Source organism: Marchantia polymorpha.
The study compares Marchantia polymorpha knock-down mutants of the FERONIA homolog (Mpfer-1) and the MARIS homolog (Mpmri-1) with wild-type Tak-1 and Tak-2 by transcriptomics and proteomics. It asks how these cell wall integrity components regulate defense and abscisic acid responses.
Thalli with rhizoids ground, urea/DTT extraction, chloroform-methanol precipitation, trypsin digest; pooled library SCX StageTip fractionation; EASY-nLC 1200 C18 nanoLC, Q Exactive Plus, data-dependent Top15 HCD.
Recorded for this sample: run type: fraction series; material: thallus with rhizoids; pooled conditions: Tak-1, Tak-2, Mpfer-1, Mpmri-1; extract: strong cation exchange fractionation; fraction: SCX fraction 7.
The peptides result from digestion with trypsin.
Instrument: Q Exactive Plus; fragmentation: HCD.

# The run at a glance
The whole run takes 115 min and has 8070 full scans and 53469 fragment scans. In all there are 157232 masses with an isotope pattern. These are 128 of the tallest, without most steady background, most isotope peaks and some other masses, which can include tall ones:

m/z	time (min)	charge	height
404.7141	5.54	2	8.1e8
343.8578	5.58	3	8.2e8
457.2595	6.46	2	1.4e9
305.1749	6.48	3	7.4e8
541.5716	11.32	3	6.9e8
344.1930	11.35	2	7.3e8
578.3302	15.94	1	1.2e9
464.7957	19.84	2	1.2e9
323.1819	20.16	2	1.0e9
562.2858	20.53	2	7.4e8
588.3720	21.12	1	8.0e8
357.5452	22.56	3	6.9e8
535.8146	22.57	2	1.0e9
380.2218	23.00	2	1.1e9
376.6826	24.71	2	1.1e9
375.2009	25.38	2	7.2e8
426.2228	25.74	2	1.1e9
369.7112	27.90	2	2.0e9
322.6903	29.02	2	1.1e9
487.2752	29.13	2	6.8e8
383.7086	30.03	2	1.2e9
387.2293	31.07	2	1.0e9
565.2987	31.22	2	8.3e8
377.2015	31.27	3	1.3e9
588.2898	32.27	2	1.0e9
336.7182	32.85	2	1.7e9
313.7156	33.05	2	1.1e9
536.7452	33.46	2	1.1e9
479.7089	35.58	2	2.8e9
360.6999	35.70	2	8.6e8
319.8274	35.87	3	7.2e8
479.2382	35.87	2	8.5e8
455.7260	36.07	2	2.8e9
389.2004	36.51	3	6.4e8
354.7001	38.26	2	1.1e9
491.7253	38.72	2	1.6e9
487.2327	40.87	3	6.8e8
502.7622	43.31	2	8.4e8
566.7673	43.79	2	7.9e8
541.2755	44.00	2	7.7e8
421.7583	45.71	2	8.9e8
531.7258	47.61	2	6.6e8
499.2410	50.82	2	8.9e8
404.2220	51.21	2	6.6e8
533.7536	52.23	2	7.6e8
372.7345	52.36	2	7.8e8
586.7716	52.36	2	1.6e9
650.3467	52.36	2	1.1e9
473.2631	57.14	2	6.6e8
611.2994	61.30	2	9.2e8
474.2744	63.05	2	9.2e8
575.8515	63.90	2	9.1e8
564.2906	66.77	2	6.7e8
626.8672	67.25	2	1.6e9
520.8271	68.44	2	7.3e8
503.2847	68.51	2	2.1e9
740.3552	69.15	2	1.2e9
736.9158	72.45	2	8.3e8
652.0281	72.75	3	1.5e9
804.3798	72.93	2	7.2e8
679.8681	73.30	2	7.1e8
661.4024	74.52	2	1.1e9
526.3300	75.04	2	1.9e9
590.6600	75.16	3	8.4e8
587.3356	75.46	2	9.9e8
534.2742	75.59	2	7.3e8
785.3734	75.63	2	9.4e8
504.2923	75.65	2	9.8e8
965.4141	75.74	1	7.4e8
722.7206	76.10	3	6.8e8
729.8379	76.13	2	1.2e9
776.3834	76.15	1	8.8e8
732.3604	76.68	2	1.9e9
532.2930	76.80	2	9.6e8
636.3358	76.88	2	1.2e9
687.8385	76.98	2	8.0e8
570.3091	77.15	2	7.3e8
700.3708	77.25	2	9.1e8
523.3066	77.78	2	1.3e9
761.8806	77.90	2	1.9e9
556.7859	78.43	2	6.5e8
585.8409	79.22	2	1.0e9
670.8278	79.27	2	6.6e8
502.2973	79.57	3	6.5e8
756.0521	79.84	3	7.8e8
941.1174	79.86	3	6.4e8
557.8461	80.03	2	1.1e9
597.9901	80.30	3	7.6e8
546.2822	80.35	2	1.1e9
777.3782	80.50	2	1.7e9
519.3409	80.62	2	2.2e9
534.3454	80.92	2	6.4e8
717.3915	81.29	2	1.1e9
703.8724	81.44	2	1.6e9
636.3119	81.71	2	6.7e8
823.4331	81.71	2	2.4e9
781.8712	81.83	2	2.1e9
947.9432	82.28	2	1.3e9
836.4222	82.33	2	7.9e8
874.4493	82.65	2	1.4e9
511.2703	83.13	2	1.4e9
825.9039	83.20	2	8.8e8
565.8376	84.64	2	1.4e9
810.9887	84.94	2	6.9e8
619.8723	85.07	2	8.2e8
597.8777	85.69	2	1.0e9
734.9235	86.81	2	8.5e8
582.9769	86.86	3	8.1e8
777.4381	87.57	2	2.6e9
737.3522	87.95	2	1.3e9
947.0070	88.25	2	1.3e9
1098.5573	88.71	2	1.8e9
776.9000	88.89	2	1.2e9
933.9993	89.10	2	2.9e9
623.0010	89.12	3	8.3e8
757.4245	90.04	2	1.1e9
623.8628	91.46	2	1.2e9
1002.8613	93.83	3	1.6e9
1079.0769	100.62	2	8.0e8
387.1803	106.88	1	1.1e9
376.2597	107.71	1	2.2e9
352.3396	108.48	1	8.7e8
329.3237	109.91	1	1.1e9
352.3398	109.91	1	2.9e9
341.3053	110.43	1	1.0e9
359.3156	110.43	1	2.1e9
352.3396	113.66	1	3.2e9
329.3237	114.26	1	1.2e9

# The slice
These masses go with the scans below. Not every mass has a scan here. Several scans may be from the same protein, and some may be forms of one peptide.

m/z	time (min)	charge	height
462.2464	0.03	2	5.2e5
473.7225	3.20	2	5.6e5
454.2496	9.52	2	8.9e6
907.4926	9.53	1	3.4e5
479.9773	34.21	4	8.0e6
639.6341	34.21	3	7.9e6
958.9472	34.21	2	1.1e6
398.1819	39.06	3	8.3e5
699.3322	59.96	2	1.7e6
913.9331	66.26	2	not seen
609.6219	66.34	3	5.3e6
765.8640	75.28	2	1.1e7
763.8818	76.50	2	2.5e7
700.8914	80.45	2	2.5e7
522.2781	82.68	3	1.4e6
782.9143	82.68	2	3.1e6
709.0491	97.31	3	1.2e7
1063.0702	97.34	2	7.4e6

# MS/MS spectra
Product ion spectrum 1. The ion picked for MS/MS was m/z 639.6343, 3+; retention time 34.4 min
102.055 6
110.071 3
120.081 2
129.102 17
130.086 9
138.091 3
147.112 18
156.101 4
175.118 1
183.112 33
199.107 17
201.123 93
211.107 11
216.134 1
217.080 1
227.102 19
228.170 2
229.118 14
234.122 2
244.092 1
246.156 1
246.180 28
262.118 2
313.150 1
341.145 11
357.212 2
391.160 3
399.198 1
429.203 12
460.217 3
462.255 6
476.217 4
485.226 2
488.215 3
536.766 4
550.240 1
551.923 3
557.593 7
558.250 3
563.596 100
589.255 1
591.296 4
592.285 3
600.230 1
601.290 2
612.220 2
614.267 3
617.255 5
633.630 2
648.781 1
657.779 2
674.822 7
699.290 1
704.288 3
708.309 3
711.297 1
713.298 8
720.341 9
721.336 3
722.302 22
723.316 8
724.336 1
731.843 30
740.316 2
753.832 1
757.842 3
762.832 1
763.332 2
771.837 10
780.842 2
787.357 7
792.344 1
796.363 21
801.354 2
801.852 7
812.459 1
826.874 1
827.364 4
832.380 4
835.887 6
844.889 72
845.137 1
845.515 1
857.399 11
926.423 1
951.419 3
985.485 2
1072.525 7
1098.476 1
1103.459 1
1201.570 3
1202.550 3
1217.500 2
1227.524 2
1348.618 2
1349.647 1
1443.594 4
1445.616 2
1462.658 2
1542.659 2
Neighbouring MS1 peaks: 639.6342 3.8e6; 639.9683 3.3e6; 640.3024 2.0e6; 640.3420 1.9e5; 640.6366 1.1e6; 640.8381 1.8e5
Best candidate: EVPENFESKHEESEVK, 99%
From: NADP-dependent glyceraldehyde-3-phosphate dehydrogenase (Mp_1g26970, A0AAF6AUQ1)
Ion assignments: 147.112: y1+; 246.180: y2+; 462.255: y4+; 591.296: y5+; 720.341: y6+; 857.399: y7+; 429.203: y7++; 985.485: y8+; 1072.525: y9+; 536.766: y9++; 1201.570: y10+; 601.290: y10++; 674.822: y11++; 731.843: y12++; 796.363: y13++; 844.889: y14++; 563.596: y14+++; 229.118: b2+; 1542.659: b13+; 771.837: b13++; 129.102: y1-H2O+; 130.086: y1-NH3+; 228.170: y2-H2O+; 357.212: y3-H2O+; 592.285: y10-H2O++; 787.357: y13-H2O++; 835.887: y14-H2O++; 211.107: b2-H2O+; 699.290: b6-NH3+; 762.832: b13-H2O++; 102.055: a1+; 201.123: a2+; 633.630: prec-H2O+++; 199.107: int. PE-CO; 216.134: int. SK; 217.080: int. ES; 227.102: int. PE; 234.122: int. NF-CO; 244.092: int. EN; 262.118: int. NF; 341.145: int. PEN; 391.160: int. ENF; 488.215: int. PENF; 617.255: int. PENFE; 704.288: int. PENFES; 110.071: imm. H; 120.081: imm. F; 763.332: b13-H2O++ isotope

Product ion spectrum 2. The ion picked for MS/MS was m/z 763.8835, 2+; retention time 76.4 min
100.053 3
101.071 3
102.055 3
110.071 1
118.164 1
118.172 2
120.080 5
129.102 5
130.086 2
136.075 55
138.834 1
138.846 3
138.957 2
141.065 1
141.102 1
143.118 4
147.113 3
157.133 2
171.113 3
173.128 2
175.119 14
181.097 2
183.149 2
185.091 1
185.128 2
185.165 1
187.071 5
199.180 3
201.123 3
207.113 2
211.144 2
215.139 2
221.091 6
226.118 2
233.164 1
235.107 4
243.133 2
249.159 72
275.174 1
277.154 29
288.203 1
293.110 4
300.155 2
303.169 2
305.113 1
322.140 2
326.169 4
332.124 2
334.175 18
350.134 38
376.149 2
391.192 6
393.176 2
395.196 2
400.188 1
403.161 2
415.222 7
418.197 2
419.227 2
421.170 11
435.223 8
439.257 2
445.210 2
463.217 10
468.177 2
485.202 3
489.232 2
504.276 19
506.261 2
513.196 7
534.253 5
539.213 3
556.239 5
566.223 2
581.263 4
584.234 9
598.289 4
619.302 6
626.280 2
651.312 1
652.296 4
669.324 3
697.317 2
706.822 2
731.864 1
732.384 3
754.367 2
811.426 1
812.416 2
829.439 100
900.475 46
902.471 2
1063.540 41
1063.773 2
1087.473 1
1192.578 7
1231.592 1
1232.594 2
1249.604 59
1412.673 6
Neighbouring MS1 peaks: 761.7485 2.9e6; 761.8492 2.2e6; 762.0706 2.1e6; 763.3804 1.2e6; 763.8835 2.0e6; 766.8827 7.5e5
Best candidate: IYGEYAPLDISER picked at isotope +1, 99%
From: NADP-dependent glyceraldehyde-3-phosphate dehydrogenase (Mp_1g26970, A0AAF6AUQ1)
Ion assignments: 175.119: y1+; 391.192: y3+; 504.276: y4+; 619.302: y5+; 732.384: y6+; 829.439: y7+; 415.222: y7++; 900.475: y8+; 1063.540: y9+; 1192.578: y10+; 1249.604: y11+; 1412.673: y12+; 277.154: b2+; 334.175: b3+; 463.217: b4+; 626.280: b5+; 697.317: b6+; 811.426: y7-H2O+; 812.416: y7-NH3+; 1231.592: y11-H2O+; 445.210: b4-H2O+; 249.159: a2+; 435.223: a4+; 598.289: a5+; 669.324: a6+; 754.367: prec-H2O++; 173.128: int. IS-CO; 183.149: int. PL-CO; 187.071: int. GE; 201.123: int. IS; 207.113: int. YA-CO; 211.144: int. PL; 221.091: int. YG; 235.107: int. YA; 293.110: int. EY; 326.169: int. PLD; 332.124: int. YGE-H2O; 350.134: int. YGE; 421.170: int. GEYA; 439.257: int. PLDI; 513.196: int. YGEY; 102.055: imm. E; 136.075: imm. Y; 1232.594: y11-H2O+ isotope

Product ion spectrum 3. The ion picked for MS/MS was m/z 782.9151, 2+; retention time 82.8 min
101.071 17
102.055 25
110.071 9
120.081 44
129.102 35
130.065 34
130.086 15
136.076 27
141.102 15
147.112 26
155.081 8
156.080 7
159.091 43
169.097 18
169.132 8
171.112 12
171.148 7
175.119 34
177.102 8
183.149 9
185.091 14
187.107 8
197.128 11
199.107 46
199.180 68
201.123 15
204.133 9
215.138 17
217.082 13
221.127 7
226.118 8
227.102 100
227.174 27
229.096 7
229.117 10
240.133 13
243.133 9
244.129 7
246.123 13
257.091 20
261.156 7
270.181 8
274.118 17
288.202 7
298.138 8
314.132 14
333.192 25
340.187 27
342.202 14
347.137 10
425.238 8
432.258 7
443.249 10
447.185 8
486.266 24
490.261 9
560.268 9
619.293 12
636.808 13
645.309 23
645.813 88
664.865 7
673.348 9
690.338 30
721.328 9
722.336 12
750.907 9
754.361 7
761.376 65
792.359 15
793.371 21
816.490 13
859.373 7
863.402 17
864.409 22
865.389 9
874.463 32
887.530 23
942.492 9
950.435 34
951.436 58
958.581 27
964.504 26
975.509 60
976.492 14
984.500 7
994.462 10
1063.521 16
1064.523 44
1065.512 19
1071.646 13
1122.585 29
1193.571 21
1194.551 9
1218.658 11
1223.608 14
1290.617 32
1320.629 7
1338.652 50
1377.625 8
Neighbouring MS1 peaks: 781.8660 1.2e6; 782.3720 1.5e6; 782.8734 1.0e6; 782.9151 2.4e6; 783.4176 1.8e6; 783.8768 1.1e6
Best candidate: LIDTFTIAAEESVR, 99%
From: NADP-dependent glyceraldehyde-3-phosphate dehydrogenase (Mp_1g26970, A0AAF6AUQ1)
Ion assignments: 175.119: y1+; 490.261: y4+; 690.338: y6+; 761.376: y7+; 874.463: y8+; 975.509: y9+; 1122.585: y10+; 1338.652: y12+; 227.174: b2+; 342.202: b3+; 443.249: b4+; 1320.629: y12-H2O+; 425.238: b4-H2O+; 673.348: b6-H2O+; 199.180: a2+; 102.055: imm. E; 120.081: imm. F
Likely interfering peptide: WSPELSAAC(+57.02)EVWK, 2+, precursor 781.87. Ions: 147.112: y1+; 274.118: b2+; 333.192: y2+; 432.258: y3+; 721.328: y5+; 863.402: y7+; 950.435: y8+; 1063.521: y9+

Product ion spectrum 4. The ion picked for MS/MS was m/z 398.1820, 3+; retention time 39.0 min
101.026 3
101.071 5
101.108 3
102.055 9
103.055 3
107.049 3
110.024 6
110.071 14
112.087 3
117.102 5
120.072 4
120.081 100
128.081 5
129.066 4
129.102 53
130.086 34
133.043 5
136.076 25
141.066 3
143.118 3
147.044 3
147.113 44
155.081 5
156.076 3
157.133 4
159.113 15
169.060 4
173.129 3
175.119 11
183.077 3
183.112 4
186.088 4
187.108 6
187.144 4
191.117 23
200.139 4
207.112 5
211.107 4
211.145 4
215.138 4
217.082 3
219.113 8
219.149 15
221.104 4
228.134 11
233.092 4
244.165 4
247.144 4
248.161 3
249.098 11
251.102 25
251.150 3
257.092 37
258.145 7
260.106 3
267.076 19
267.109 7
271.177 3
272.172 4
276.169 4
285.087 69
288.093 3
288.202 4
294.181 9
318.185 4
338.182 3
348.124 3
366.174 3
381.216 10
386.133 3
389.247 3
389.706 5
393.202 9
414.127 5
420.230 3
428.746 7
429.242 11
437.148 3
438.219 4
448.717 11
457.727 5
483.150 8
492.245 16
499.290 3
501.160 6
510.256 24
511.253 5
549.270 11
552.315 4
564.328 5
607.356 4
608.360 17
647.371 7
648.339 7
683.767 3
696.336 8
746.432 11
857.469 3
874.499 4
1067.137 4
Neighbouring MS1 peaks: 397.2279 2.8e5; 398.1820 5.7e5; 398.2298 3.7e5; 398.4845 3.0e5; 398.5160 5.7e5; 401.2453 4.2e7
Best candidate: DYEHVC(+57.02)IEK, 99%
From: NADP-dependent glyceraldehyde-3-phosphate dehydrogenase (Mp_1g26970, A0AAF6AUQ1)
Ion assignments: 147.113: y1+; 549.270: y4+; 648.339: y5+; 393.202: y6++; 457.727: y7++; 129.102: y1-H2O+; 130.086: y1-NH3+; 258.145: y2-H2O+; 448.717: y7-H2O++; 251.102: a2+; 366.174: int. EHV; 101.108: imm. K; 102.055: imm. E; 110.071: imm. H; 133.043: imm. C(cam); 136.076: imm. Y

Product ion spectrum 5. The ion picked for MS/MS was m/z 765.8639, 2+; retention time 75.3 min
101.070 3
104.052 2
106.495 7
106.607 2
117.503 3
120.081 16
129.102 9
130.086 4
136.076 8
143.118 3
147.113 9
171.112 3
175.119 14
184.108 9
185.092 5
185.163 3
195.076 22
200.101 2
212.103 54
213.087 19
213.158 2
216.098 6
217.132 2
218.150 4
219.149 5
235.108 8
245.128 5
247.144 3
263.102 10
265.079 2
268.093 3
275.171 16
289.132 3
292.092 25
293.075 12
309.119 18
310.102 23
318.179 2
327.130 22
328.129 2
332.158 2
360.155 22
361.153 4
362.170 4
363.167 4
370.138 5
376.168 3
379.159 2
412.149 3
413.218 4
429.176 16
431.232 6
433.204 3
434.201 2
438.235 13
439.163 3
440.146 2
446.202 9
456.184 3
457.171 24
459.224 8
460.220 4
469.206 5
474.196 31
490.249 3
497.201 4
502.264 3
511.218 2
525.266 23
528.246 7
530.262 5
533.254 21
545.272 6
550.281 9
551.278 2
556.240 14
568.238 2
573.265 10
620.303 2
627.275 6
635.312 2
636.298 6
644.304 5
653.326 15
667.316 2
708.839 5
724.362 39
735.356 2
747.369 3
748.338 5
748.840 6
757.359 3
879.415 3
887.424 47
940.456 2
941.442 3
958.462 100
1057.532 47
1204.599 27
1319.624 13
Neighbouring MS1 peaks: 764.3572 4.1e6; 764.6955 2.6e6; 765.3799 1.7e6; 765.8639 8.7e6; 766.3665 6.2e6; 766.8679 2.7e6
Best candidate: NPDFVAYAQSYGAK, 99%
From: NADP-dependent glyceraldehyde-3-phosphate dehydrogenase (Mp_1g26970, A0AAF6AUQ1)
Ion assignments: 147.113: y1+; 218.150: y2+; 275.171: y3+; 438.235: y4+; 525.266: y5+; 653.326: y6+; 724.362: y7+; 887.424: y8+; 958.462: y9+; 1057.532: y10+; 1204.599: y11+; 1319.624: y12+; 708.839: y13++; 212.103: b2+; 327.130: b3+; 474.196: b4+; 573.265: b5+; 644.304: b6+; 129.102: y1-H2O+; 130.086: y1-NH3+; 635.312: y6-H2O+; 636.298: y6-NH3+; 940.456: y9-H2O+; 941.442: y9-NH3+; 195.076: b2-NH3+; 309.119: b3-H2O+; 310.102: b3-NH3+; 456.184: b4-H2O+; 457.171: b4-NH3+; 556.240: b5-NH3+; 627.275: b6-NH3+; 184.108: a2+; 446.202: a4+; 545.272: a5+; 143.118: int. VA-CO; 171.112: int. VA; 185.092: int. PD-CO; 200.101: int. AQ; 213.087: int. PD; 216.098: int. QS; 219.149: int. FV-CO; 235.108: int. AY; 247.144: int. FV; 263.102: int. DF; 318.179: int. FVA; 360.155: int. PDF; 361.153: int. QSY-H2O; 362.170: int. DFV; 363.167: int. YAQ; 379.159: int. QSY; 434.201: int. AYAQ; 459.224: int. PDFV; 530.262: int. PDFVA; 101.070: imm. Q; 120.081: imm. F; 136.076: imm. Y

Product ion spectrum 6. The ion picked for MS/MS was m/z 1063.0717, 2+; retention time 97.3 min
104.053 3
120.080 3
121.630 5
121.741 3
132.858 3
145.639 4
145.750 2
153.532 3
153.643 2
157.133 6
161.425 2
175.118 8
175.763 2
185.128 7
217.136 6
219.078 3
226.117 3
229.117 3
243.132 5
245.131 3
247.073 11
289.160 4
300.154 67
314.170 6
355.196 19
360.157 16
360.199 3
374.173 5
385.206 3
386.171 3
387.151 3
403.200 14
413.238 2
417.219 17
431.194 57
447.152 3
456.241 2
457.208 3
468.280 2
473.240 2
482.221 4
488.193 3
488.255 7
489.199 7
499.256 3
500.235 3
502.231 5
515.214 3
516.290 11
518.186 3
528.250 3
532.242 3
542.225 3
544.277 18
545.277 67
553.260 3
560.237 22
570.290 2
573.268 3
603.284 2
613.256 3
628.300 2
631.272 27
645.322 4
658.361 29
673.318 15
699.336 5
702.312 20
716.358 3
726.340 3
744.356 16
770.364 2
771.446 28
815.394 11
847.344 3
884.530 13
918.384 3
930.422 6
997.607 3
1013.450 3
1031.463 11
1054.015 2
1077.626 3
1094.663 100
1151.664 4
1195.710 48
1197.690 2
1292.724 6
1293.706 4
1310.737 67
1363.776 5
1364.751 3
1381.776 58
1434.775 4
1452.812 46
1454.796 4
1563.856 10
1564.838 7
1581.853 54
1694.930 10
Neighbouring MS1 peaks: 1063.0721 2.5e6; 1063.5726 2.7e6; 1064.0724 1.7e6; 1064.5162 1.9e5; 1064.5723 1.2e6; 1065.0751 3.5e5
Best candidate: AIDMIEAADTPLLLIGAGANR, 99%
From: NADP-dependent glyceraldehyde-3-phosphate dehydrogenase (Mp_1g26970, A0AAF6AUQ1)
Ion assignments: 175.118: y1+; 289.160: y2+; 360.199: y3+; 417.219: y4+; 488.255: y5+; 545.277: y6+; 658.361: y7+; 771.446: y8+; 884.530: y9+; 997.607: y10+; 1094.663: y11+; 1195.710: y12+; 1310.737: y13+; 1381.776: y14+; 1452.812: y15+; 1581.853: y16+; 1694.930: y17+; 185.128: b2+; 300.154: b3+; 431.194: b4+; 544.277: b5+; 673.318: b6+; 744.356: b7+; 815.394: b8+; 930.422: b9+; 1031.463: b10+; 528.250: y6-NH3+; 1292.724: y13-H2O+; 1293.706: y13-NH3+; 1364.751: y14-NH3+; 1564.838: y16-NH3+; 726.340: b7-H2O+; 1013.450: b10-H2O+; 157.133: a2+; 403.200: a4+; 645.322: a6+; 716.358: a7+; 217.136: int. MI-CO; 219.078: int. DM-CO; 229.117: int. ID; 243.132: int. IE; 245.131: int. MI; 247.073: int. DM; 314.170: int. IEA; 360.157: int. IDM; 374.173: int. MIE; 385.206: int. IEAA; 387.151: int. EAAD; 473.240: int. IDMI; 489.199: int. DMIE; 104.053: imm. M

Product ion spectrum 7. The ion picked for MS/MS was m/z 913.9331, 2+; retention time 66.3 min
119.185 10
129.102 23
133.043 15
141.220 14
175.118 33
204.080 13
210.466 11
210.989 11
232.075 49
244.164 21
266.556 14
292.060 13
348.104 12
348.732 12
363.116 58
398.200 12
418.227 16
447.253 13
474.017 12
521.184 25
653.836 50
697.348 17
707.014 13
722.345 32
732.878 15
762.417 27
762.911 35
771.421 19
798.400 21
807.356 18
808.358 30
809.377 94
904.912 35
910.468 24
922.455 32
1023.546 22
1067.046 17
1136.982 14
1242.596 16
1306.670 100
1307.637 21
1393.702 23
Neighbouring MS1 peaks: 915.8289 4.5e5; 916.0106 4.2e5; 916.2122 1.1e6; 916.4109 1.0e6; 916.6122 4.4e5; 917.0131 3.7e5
Best candidate: C(+57.02)AMASPADIHNAVAAAEK, 90%
From: NADP-dependent glyceraldehyde-3-phosphate dehydrogenase (Mp_1g26970, A0AAF6AUQ1)
Ion assignments: 418.227: y4+; 910.468: y9+; 1023.546: y10+; 1306.670: y13+; 653.836: y13++; 1393.702: y14+; 697.348: y14++; 732.878: y15++; 798.400: y16++; 232.075: b2+; 363.116: b3+; 521.184: b5+; 129.102: y1-H2O+; 133.043: a1+; 204.080: a2+; 904.912: prec-H2O++

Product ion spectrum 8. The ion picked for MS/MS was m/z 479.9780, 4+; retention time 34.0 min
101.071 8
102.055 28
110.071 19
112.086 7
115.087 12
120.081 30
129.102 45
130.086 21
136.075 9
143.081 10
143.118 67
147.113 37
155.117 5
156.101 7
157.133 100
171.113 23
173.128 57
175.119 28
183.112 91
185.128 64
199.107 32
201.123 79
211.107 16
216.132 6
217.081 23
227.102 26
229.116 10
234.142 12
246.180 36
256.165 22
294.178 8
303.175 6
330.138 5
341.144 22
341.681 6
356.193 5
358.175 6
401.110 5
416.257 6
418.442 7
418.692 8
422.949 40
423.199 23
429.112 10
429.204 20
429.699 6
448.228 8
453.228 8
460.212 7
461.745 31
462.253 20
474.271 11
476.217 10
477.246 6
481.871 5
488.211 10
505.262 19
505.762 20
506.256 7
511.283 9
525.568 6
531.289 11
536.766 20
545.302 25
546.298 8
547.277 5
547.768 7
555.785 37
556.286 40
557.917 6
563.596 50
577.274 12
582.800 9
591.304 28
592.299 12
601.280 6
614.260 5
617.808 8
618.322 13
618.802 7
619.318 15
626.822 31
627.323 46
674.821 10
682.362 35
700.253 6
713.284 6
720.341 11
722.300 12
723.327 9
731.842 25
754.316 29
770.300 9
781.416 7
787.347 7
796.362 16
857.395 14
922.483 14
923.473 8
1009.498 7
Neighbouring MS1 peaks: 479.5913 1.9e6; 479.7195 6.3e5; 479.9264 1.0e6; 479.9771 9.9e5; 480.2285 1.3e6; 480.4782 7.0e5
The same neutral mass as scan 1, at another charge and at about the same time. Recurring here: that scan's y7+, y7++, y9++, y10++, y11++, y12++, y13++ and y14+++.
Best candidate: EVPENFESKHEESEVK, 99%
From: NADP-dependent glyceraldehyde-3-phosphate dehydrogenase (Mp_1g26970, A0AAF6AUQ1)
Ion assignments: 147.113: y1+; 246.180: y2+; 462.253: y4+; 591.304: y5+; 720.341: y6+; 857.395: y7+; 429.204: y7++; 536.766: y9++; 358.175: y9+++; 601.280: y10++; 674.821: y11++; 731.842: y12++; 796.362: y13++; 563.596: y14+++; 422.949: y14++++; 229.116: b2+; 557.917: b14+++; 129.102: y1-H2O+; 130.086: y1-NH3+; 723.327: y12-NH3++; 787.347: y13-H2O++; 211.107: b2-H2O+; 102.055: a1+; 201.123: a2+; 341.144: int. PEN; 488.211: int. PENF; 110.071: imm. H; 120.081: imm. F; 423.199: y14++++ isotope

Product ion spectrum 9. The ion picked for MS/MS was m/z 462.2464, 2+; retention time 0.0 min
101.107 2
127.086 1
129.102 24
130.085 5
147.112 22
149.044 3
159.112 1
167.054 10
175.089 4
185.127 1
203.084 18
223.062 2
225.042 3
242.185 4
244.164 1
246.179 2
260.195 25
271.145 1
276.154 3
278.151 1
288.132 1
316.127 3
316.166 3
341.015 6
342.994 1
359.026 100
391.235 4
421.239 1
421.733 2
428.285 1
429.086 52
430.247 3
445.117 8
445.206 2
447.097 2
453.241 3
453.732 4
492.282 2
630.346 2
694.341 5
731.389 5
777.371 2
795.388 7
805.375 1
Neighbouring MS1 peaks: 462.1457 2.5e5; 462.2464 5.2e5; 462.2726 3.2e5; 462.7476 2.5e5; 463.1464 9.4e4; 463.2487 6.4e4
Best candidate: KTSDVM(+15.99)VK, 99%
From: NADP-dependent glyceraldehyde-3-phosphate dehydrogenase (Mp_1g26970, A0AAF6AUQ1)
Ion assignments: 147.112: y1+; 246.179: y2+; 492.282: y4+; 694.341: y6+; 795.388: y7+; 777.371: b7+; 129.102: y1-H2O+; 130.085: y1-NH3+; 428.285: y4-CH4SO+; 630.346: y6-CH4SO+; 731.389: y7-CH4SO+; 101.107: a1+; 430.247: prec-CH4SO++; 453.241: prec-H2O++; 453.732: prec-NH3++

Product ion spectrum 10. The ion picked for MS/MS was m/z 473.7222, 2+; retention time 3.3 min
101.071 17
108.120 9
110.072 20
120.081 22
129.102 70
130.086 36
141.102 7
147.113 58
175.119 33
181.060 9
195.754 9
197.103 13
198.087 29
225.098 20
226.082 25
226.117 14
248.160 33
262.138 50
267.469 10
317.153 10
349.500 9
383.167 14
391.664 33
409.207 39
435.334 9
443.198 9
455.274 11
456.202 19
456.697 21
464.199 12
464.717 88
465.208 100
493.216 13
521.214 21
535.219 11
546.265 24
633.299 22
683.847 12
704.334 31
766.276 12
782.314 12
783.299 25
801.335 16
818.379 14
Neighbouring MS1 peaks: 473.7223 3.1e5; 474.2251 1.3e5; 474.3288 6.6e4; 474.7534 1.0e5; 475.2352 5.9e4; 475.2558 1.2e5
Best candidate: QNASHFDK, 99%
From: NADP-dependent glyceraldehyde-3-phosphate dehydrogenase (Mp_1g26970, A0AAF6AUQ1)
Ion assignments: 147.113: y1+; 262.138: y2+; 409.207: y3+; 546.265: y4+; 633.299: y5+; 317.153: y5++; 704.334: y6+; 818.379: y7+; 129.102: y1-H2O+; 130.086: y1-NH3+; 225.098: b2-H2O+; 226.082: b2-NH3+; 383.167: b4-H2O+; 521.214: b5-NH3+; 782.314: b7-H2O+; 783.299: b7-NH3+; 391.664: b7-H2O++; 101.071: a1+; 464.717: prec-H2O++; 465.208: prec-NH3++; 110.072: imm. H; 120.081: imm. F

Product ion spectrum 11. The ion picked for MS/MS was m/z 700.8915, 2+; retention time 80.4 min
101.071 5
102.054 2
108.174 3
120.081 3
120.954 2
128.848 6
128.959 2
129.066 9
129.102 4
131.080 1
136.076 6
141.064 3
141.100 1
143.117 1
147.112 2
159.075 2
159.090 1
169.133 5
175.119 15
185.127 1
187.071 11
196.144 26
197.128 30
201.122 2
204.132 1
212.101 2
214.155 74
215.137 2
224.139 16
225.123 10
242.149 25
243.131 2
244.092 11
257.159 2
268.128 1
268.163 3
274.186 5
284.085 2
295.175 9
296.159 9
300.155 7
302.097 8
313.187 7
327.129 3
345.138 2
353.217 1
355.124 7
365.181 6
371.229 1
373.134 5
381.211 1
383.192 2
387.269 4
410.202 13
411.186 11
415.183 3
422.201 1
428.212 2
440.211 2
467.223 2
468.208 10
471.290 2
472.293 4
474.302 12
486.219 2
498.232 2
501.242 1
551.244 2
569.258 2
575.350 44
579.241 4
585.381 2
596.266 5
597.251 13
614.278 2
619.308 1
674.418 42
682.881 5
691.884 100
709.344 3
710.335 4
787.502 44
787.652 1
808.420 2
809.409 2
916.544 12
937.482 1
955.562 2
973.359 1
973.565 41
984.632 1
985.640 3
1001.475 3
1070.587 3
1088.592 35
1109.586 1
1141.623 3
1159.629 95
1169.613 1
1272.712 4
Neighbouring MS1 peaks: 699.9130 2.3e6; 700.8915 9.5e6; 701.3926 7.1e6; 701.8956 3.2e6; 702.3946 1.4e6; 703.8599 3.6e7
Best candidate: QIADGELVTSLVR, 99%
From: NADP-dependent glyceraldehyde-3-phosphate dehydrogenase (Mp_1g26970, A0AAF6AUQ1)
Ion assignments: 175.119: y1+; 274.186: y2+; 387.269: y3+; 474.302: y4+; 575.350: y5+; 674.418: y6+; 787.502: y7+; 916.544: y8+; 973.565: y9+; 1088.592: y10+; 1159.629: y11+; 1272.712: y12+; 242.149: b2+; 313.187: b3+; 428.212: b4+; 614.278: b6+; 257.159: y2-NH3+; 955.562: y9-H2O+; 1070.587: y10-H2O+; 1141.623: y11-H2O+; 224.139: b2-H2O+; 225.123: b2-NH3+; 295.175: b3-H2O+; 296.159: b3-NH3+; 410.202: b4-H2O+; 411.186: b4-NH3+; 467.223: b5-H2O+; 468.208: b5-NH3+; 596.266: b6-H2O+; 597.251: b6-NH3+; 709.344: b7-H2O+; 710.335: b7-NH3+; 808.420: b8-H2O+; 809.409: b8-NH3+; 1109.586: b11-H2O+; 101.071: a1+; 214.155: a2+; 691.884: prec-H2O++; 159.075: int. AD-CO; 185.127: int. IA; 187.071: int. AD; 201.122: int. VT; 215.137: int. EL-CO; 243.131: int. EL; 244.092: int. ADG; 284.085: int. DGE-H2O; 300.155: int. IAD; 302.097: int. DGE; 373.134: int. ADGE; 415.183: int. DGEL; 102.054: imm. E

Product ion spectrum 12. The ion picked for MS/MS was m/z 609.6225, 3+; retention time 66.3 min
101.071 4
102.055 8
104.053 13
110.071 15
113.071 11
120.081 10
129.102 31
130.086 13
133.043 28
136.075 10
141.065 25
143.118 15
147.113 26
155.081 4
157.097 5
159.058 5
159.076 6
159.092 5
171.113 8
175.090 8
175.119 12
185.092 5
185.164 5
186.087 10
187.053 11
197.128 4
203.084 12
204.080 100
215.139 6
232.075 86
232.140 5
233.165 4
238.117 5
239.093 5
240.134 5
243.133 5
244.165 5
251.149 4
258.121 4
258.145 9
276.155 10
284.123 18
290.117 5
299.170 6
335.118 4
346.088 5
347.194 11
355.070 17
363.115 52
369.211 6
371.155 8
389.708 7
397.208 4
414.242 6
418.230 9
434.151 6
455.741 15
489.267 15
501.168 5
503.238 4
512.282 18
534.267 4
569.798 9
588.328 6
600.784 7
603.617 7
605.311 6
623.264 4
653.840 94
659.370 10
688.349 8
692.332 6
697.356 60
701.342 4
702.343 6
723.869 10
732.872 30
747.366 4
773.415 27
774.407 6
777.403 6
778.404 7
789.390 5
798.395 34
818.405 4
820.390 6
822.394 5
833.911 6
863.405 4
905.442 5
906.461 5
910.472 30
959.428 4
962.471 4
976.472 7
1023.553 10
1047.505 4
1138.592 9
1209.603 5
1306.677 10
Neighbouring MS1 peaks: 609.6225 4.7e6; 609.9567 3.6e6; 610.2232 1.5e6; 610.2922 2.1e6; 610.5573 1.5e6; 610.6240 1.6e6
Same neutral mass as scan 7, at another charge and at about the same time. The peaks in common include scan 7's y4+, y9+, y10+, y13+, y13++, y14++, y15++ and y16++.
Best candidate: C(+57.02)AMASPADIHNAVAAAEK, 99%
From: NADP-dependent glyceraldehyde-3-phosphate dehydrogenase (Mp_1g26970, A0AAF6AUQ1)
Ion assignments: 147.113: y1+; 276.155: y2+; 347.194: y3+; 418.230: y4+; 489.267: y5+; 588.328: y6+; 659.370: y7+; 773.415: y8+; 910.472: y9+; 455.741: y9++; 1023.553: y10+; 512.282: y10++; 1138.592: y11+; 569.798: y11++; 1209.603: y12+; 605.311: y12++; 1306.677: y13+; 653.840: y13++; 697.356: y14++; 732.872: y15++; 798.395: y16++; 833.911: y17++; 232.075: b2+; 363.115: b3+; 434.151: b4+; 129.102: y1-H2O+; 130.086: y1-NH3+; 258.145: y2-H2O+; 688.349: y14-H2O++; 723.869: y15-H2O++; 789.390: y16-H2O++; 133.043: a1+; 204.080: a2+; 335.118: a3+; 603.617: prec-H2O+++; 141.065: int. AS-H2O; 143.118: int. AV-CO; 157.097: int. SP-CO; 159.076: int. AS; 171.113: int. AV; 175.090: int. AM-CO; 185.092: int. SP; 186.087: int. NA; 203.084: int. AM; 251.149: int. IH; 284.123: int. PAD; 290.117: int. MAS; 371.155: int. SPAD; 397.208: int. PADI; 534.267: int. PADIH; 102.055: imm. E; 104.053: imm. M; 110.071: imm. H

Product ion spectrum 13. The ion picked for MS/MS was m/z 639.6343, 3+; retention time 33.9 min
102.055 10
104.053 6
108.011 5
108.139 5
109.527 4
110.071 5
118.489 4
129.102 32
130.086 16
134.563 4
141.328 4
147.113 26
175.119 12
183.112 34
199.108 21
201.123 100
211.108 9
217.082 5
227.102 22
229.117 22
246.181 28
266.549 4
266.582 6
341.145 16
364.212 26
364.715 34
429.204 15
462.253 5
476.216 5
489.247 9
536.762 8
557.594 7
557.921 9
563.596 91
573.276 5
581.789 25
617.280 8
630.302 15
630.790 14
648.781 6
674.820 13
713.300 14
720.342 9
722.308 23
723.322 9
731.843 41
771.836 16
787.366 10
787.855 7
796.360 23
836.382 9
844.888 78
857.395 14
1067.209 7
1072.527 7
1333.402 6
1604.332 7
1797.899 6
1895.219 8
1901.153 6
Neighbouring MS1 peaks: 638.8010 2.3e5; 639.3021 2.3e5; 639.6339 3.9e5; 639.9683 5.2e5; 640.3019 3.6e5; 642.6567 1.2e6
The same precursor as scan 1. The peaks in common include scan 1's y7++, y9+, y9++, y11++, y12++, y13++, y14++ and y14+++.
Best candidate: EVPENFESKHEESEVK, 99%
From: NADP-dependent glyceraldehyde-3-phosphate dehydrogenase (Mp_1g26970, A0AAF6AUQ1)
Ion assignments: 147.113: y1+; 246.181: y2+; 462.253: y4+; 720.342: y6+; 857.395: y7+; 429.204: y7++; 1072.527: y9+; 536.762: y9++; 674.820: y11++; 731.843: y12++; 796.360: y13++; 844.888: y14++; 563.596: y14+++; 229.117: b2+; 771.836: b13++; 129.102: y1-H2O+; 130.086: y1-NH3+; 723.322: y12-NH3++; 787.366: y13-H2O++; 787.855: y13-NH3++; 836.382: y14-NH3++; 211.108: b2-H2O+; 102.055: a1+; 201.123: a2+; 199.108: int. PE-CO; 217.082: int. ES; 227.102: int. PE; 341.145: int. PEN; 110.071: imm. H

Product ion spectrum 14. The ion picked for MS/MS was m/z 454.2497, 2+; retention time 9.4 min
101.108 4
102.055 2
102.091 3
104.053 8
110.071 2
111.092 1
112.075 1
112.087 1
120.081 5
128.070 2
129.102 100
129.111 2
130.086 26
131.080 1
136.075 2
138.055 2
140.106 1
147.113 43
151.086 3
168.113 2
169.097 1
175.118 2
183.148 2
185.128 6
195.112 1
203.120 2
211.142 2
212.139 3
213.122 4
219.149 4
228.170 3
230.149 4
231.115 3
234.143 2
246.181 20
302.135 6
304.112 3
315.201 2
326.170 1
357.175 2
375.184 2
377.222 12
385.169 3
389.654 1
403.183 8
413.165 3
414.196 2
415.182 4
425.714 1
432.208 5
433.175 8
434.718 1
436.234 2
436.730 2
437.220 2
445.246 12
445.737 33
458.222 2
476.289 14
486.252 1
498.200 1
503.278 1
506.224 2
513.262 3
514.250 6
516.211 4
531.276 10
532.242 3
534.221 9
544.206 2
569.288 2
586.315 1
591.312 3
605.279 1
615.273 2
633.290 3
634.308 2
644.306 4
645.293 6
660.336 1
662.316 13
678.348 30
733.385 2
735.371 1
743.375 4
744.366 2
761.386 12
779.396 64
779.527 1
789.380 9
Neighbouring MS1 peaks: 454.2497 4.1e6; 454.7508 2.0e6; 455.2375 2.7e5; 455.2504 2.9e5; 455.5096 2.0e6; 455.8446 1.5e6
Relative to scan 9, this peptide measures about 15.99 Da lighter. The peaks in common include scan 9's y1+ and y2+. Moved by the same mass: scan 9's b7+ to 761.386, y4+ to 476.289, y6+ to 678.348, y7+ to 779.396.
Best candidate: KTSDVMVK, 99%
From: NADP-dependent glyceraldehyde-3-phosphate dehydrogenase (Mp_1g26970, A0AAF6AUQ1)
Ion assignments: 147.113: y1+; 246.181: y2+; 377.222: y3+; 476.289: y4+; 591.312: y5+; 678.348: y6+; 779.396: y7+; 230.149: b2+; 432.208: b4+; 531.276: b5+; 662.316: b6+; 761.386: b7+; 129.102: y1-H2O+; 130.086: y1-NH3+; 228.170: y2-H2O+; 660.336: y6-H2O+; 212.139: b2-H2O+; 213.122: b2-NH3+; 414.196: b4-H2O+; 415.182: b4-NH3+; 513.262: b5-H2O+; 514.250: b5-NH3+; 644.306: b6-H2O+; 645.293: b6-NH3+; 743.375: b7-H2O+; 744.366: b7-NH3+; 101.108: a1+; 503.278: a5+; 733.385: a7+; 445.246: prec-H2O++; 445.737: prec-NH3++; 203.120: int. VM-CO; 231.115: int. VM; 302.135: int. SDV; 304.112: int. TSD; 403.183: int. TSDV; 433.175: int. SDVM; 104.053: imm. M

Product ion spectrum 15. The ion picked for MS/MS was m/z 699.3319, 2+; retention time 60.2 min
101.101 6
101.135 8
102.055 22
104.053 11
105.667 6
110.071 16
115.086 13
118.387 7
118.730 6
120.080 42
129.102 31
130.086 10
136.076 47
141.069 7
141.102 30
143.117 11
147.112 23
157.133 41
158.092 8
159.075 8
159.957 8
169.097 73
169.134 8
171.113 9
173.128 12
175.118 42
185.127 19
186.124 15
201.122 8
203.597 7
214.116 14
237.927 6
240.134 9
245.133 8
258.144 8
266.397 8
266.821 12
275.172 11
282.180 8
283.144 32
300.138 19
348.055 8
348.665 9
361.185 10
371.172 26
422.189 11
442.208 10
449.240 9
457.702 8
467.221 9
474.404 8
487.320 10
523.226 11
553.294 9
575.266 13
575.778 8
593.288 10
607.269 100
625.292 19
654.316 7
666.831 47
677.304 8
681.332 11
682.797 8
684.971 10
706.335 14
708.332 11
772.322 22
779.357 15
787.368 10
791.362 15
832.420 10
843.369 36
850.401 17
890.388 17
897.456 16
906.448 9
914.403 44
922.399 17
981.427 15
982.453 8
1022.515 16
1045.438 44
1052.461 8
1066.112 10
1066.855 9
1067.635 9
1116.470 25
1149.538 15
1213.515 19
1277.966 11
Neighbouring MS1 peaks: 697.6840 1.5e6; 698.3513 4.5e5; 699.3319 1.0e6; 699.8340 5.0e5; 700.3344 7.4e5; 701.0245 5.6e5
Best candidate: ALPAMAAM(+15.99)ASYER, 99%
From: NADP-dependent glyceraldehyde-3-phosphate dehydrogenase (Mp_1g26970, A0AAF6AUQ1)
Ion assignments: 175.118: y1+; 467.221: y3+; 625.292: y5+; 772.322: y6+; 843.369: y7+; 422.189: y7++; 914.403: y8+; 457.702: y8++; 1045.438: y9+; 523.226: y9++; 1116.470: y10+; 1213.515: y11+; 607.269: y11++; 185.127: b2+; 282.180: b3+; 158.092: y1-NH3+; 708.332: y6-CH4SO+; 850.401: y8-CH4SO+; 1149.538: y11-CH4SO+; 575.266: y11-CH4SO++; 157.133: a2+; 300.138: int. PAM; 371.172: int. PAMA; 442.208: int. PAMAA; 102.055: imm. E; 104.053: imm. M; 136.076: imm. Y

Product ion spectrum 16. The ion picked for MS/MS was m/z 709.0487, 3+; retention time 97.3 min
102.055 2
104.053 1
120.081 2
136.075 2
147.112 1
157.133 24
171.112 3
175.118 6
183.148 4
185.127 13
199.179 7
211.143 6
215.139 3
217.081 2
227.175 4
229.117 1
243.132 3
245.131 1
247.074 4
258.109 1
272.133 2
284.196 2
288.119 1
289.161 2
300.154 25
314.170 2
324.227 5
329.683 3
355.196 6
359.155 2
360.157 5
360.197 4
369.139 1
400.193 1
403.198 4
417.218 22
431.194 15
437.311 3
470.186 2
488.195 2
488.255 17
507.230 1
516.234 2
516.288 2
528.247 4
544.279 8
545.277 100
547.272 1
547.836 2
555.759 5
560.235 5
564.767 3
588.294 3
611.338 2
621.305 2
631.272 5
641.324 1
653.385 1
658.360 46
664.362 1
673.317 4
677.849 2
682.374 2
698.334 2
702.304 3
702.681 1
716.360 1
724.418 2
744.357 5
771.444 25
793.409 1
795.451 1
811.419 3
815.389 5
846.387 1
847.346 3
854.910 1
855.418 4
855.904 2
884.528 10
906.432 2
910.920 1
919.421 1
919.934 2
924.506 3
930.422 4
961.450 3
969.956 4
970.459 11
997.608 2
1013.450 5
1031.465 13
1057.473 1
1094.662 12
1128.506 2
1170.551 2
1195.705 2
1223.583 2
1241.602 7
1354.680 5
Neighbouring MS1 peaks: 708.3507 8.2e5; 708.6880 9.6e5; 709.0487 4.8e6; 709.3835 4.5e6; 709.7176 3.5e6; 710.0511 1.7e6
Same neutral mass as scan 6, in a different charge state and at about the same time. Shared peaks include scan 6's y5+, y6+, y7+, y8+, y9+, y10+, y11+ and y12+.
Best candidate: AIDMIEAADTPLLLIGAGANR, 99%
From: NADP-dependent glyceraldehyde-3-phosphate dehydrogenase (Mp_1g26970, A0AAF6AUQ1)
Ion assignments: 175.118: y1+; 289.161: y2+; 360.197: y3+; 417.218: y4+; 488.255: y5+; 545.277: y6+; 658.360: y7+; 329.683: y7++; 771.444: y8+; 884.528: y9+; 997.608: y10+; 1094.662: y11+; 547.836: y11++; 1195.705: y12+; 185.127: b2+; 300.154: b3+; 431.194: b4+; 544.279: b5+; 673.317: b6+; 744.357: b7+; 815.389: b8+; 930.422: b9+; 1031.465: b10+; 1241.602: b12+; 1354.680: b13+; 272.133: y2-NH3+; 400.193: y4-NH3+; 528.247: y6-NH3+; 1013.450: b10-H2O+; 1223.583: b12-H2O+; 157.133: a2+; 403.198: a4+; 716.360: a7+; 171.112: int. IG; 183.148: int. PL-CO; 199.179: int. LL-CO; 211.143: int. PL; 215.139: int. IE-CO; 217.081: int. DT; 227.175: int. LL; 229.117: int. ID; 243.132: int. IE; 245.131: int. MI; 247.074: int. DM; 258.109: int. AAD; 284.196: int. LIG; 288.119: int. ADT; 314.170: int. IEA; 324.227: int. PLL; 359.155: int. AADT; 360.157: int. IDM; 437.311: int. PLLL; 102.055: imm. E; 104.053: imm. M

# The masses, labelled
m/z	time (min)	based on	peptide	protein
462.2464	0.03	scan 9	KTSDVM(+15.99)VK	NADP-dependent glyceraldehyde-3-phosphate dehydrogenase (A0AAF6AUQ1)
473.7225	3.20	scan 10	QNASHFDK	NADP-dependent glyceraldehyde-3-phosphate dehydrogenase (A0AAF6AUQ1)
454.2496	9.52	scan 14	KTSDVMVK	NADP-dependent glyceraldehyde-3-phosphate dehydrogenase (A0AAF6AUQ1)
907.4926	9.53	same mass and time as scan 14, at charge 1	KTSDVMVK	NADP-dependent glyceraldehyde-3-phosphate dehydrogenase (A0AAF6AUQ1)
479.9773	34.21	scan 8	EVPENFESKHEESEVK	NADP-dependent glyceraldehyde-3-phosphate dehydrogenase (A0AAF6AUQ1)
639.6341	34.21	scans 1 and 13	EVPENFESKHEESEVK	NADP-dependent glyceraldehyde-3-phosphate dehydrogenase (A0AAF6AUQ1)
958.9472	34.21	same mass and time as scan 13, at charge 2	EVPENFESKHEESEVK	NADP-dependent glyceraldehyde-3-phosphate dehydrogenase (A0AAF6AUQ1)
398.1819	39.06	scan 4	DYEHVC(+57.02)IEK	NADP-dependent glyceraldehyde-3-phosphate dehydrogenase (A0AAF6AUQ1)
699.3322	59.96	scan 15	ALPAMAAM(+15.99)ASYER	NADP-dependent glyceraldehyde-3-phosphate dehydrogenase (A0AAF6AUQ1)
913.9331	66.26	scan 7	C(+57.02)AMASPADIHNAVAAAEK	NADP-dependent glyceraldehyde-3-phosphate dehydrogenase (A0AAF6AUQ1)
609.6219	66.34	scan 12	C(+57.02)AMASPADIHNAVAAAEK	NADP-dependent glyceraldehyde-3-phosphate dehydrogenase (A0AAF6AUQ1)
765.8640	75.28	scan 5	NPDFVAYAQSYGAK	NADP-dependent glyceraldehyde-3-phosphate dehydrogenase (A0AAF6AUQ1)
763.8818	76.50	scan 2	IYGEYAPLDISER picked at isotope +1	NADP-dependent glyceraldehyde-3-phosphate dehydrogenase (A0AAF6AUQ1)
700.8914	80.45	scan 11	QIADGELVTSLVR	NADP-dependent glyceraldehyde-3-phosphate dehydrogenase (A0AAF6AUQ1)
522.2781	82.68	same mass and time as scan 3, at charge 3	LIDTFTIAAEESVR	NADP-dependent glyceraldehyde-3-phosphate dehydrogenase (A0AAF6AUQ1)
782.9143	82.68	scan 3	LIDTFTIAAEESVR	NADP-dependent glyceraldehyde-3-phosphate dehydrogenase (A0AAF6AUQ1)
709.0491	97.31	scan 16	AIDMIEAADTPLLLIGAGANR	NADP-dependent glyceraldehyde-3-phosphate dehydrogenase (A0AAF6AUQ1)
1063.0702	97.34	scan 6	AIDMIEAADTPLLLIGAGANR	NADP-dependent glyceraldehyde-3-phosphate dehydrogenase (A0AAF6AUQ1)

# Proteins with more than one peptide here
- Scans 1, 2, 3, 4, 5, 6, 7, 8, 9, 10, 11, 12, 13, 14, 15 and 16: 11 peptides of NADP-dependent glyceraldehyde-3-phosphate dehydrogenase (Mp_1g26970, A0AAF6AUQ1). These scans cover residues 4-11, 129-141, 191-211, 256-264, 472-479, 486-499, 626-641, 672-702 and 742-768 of its 1117 residues.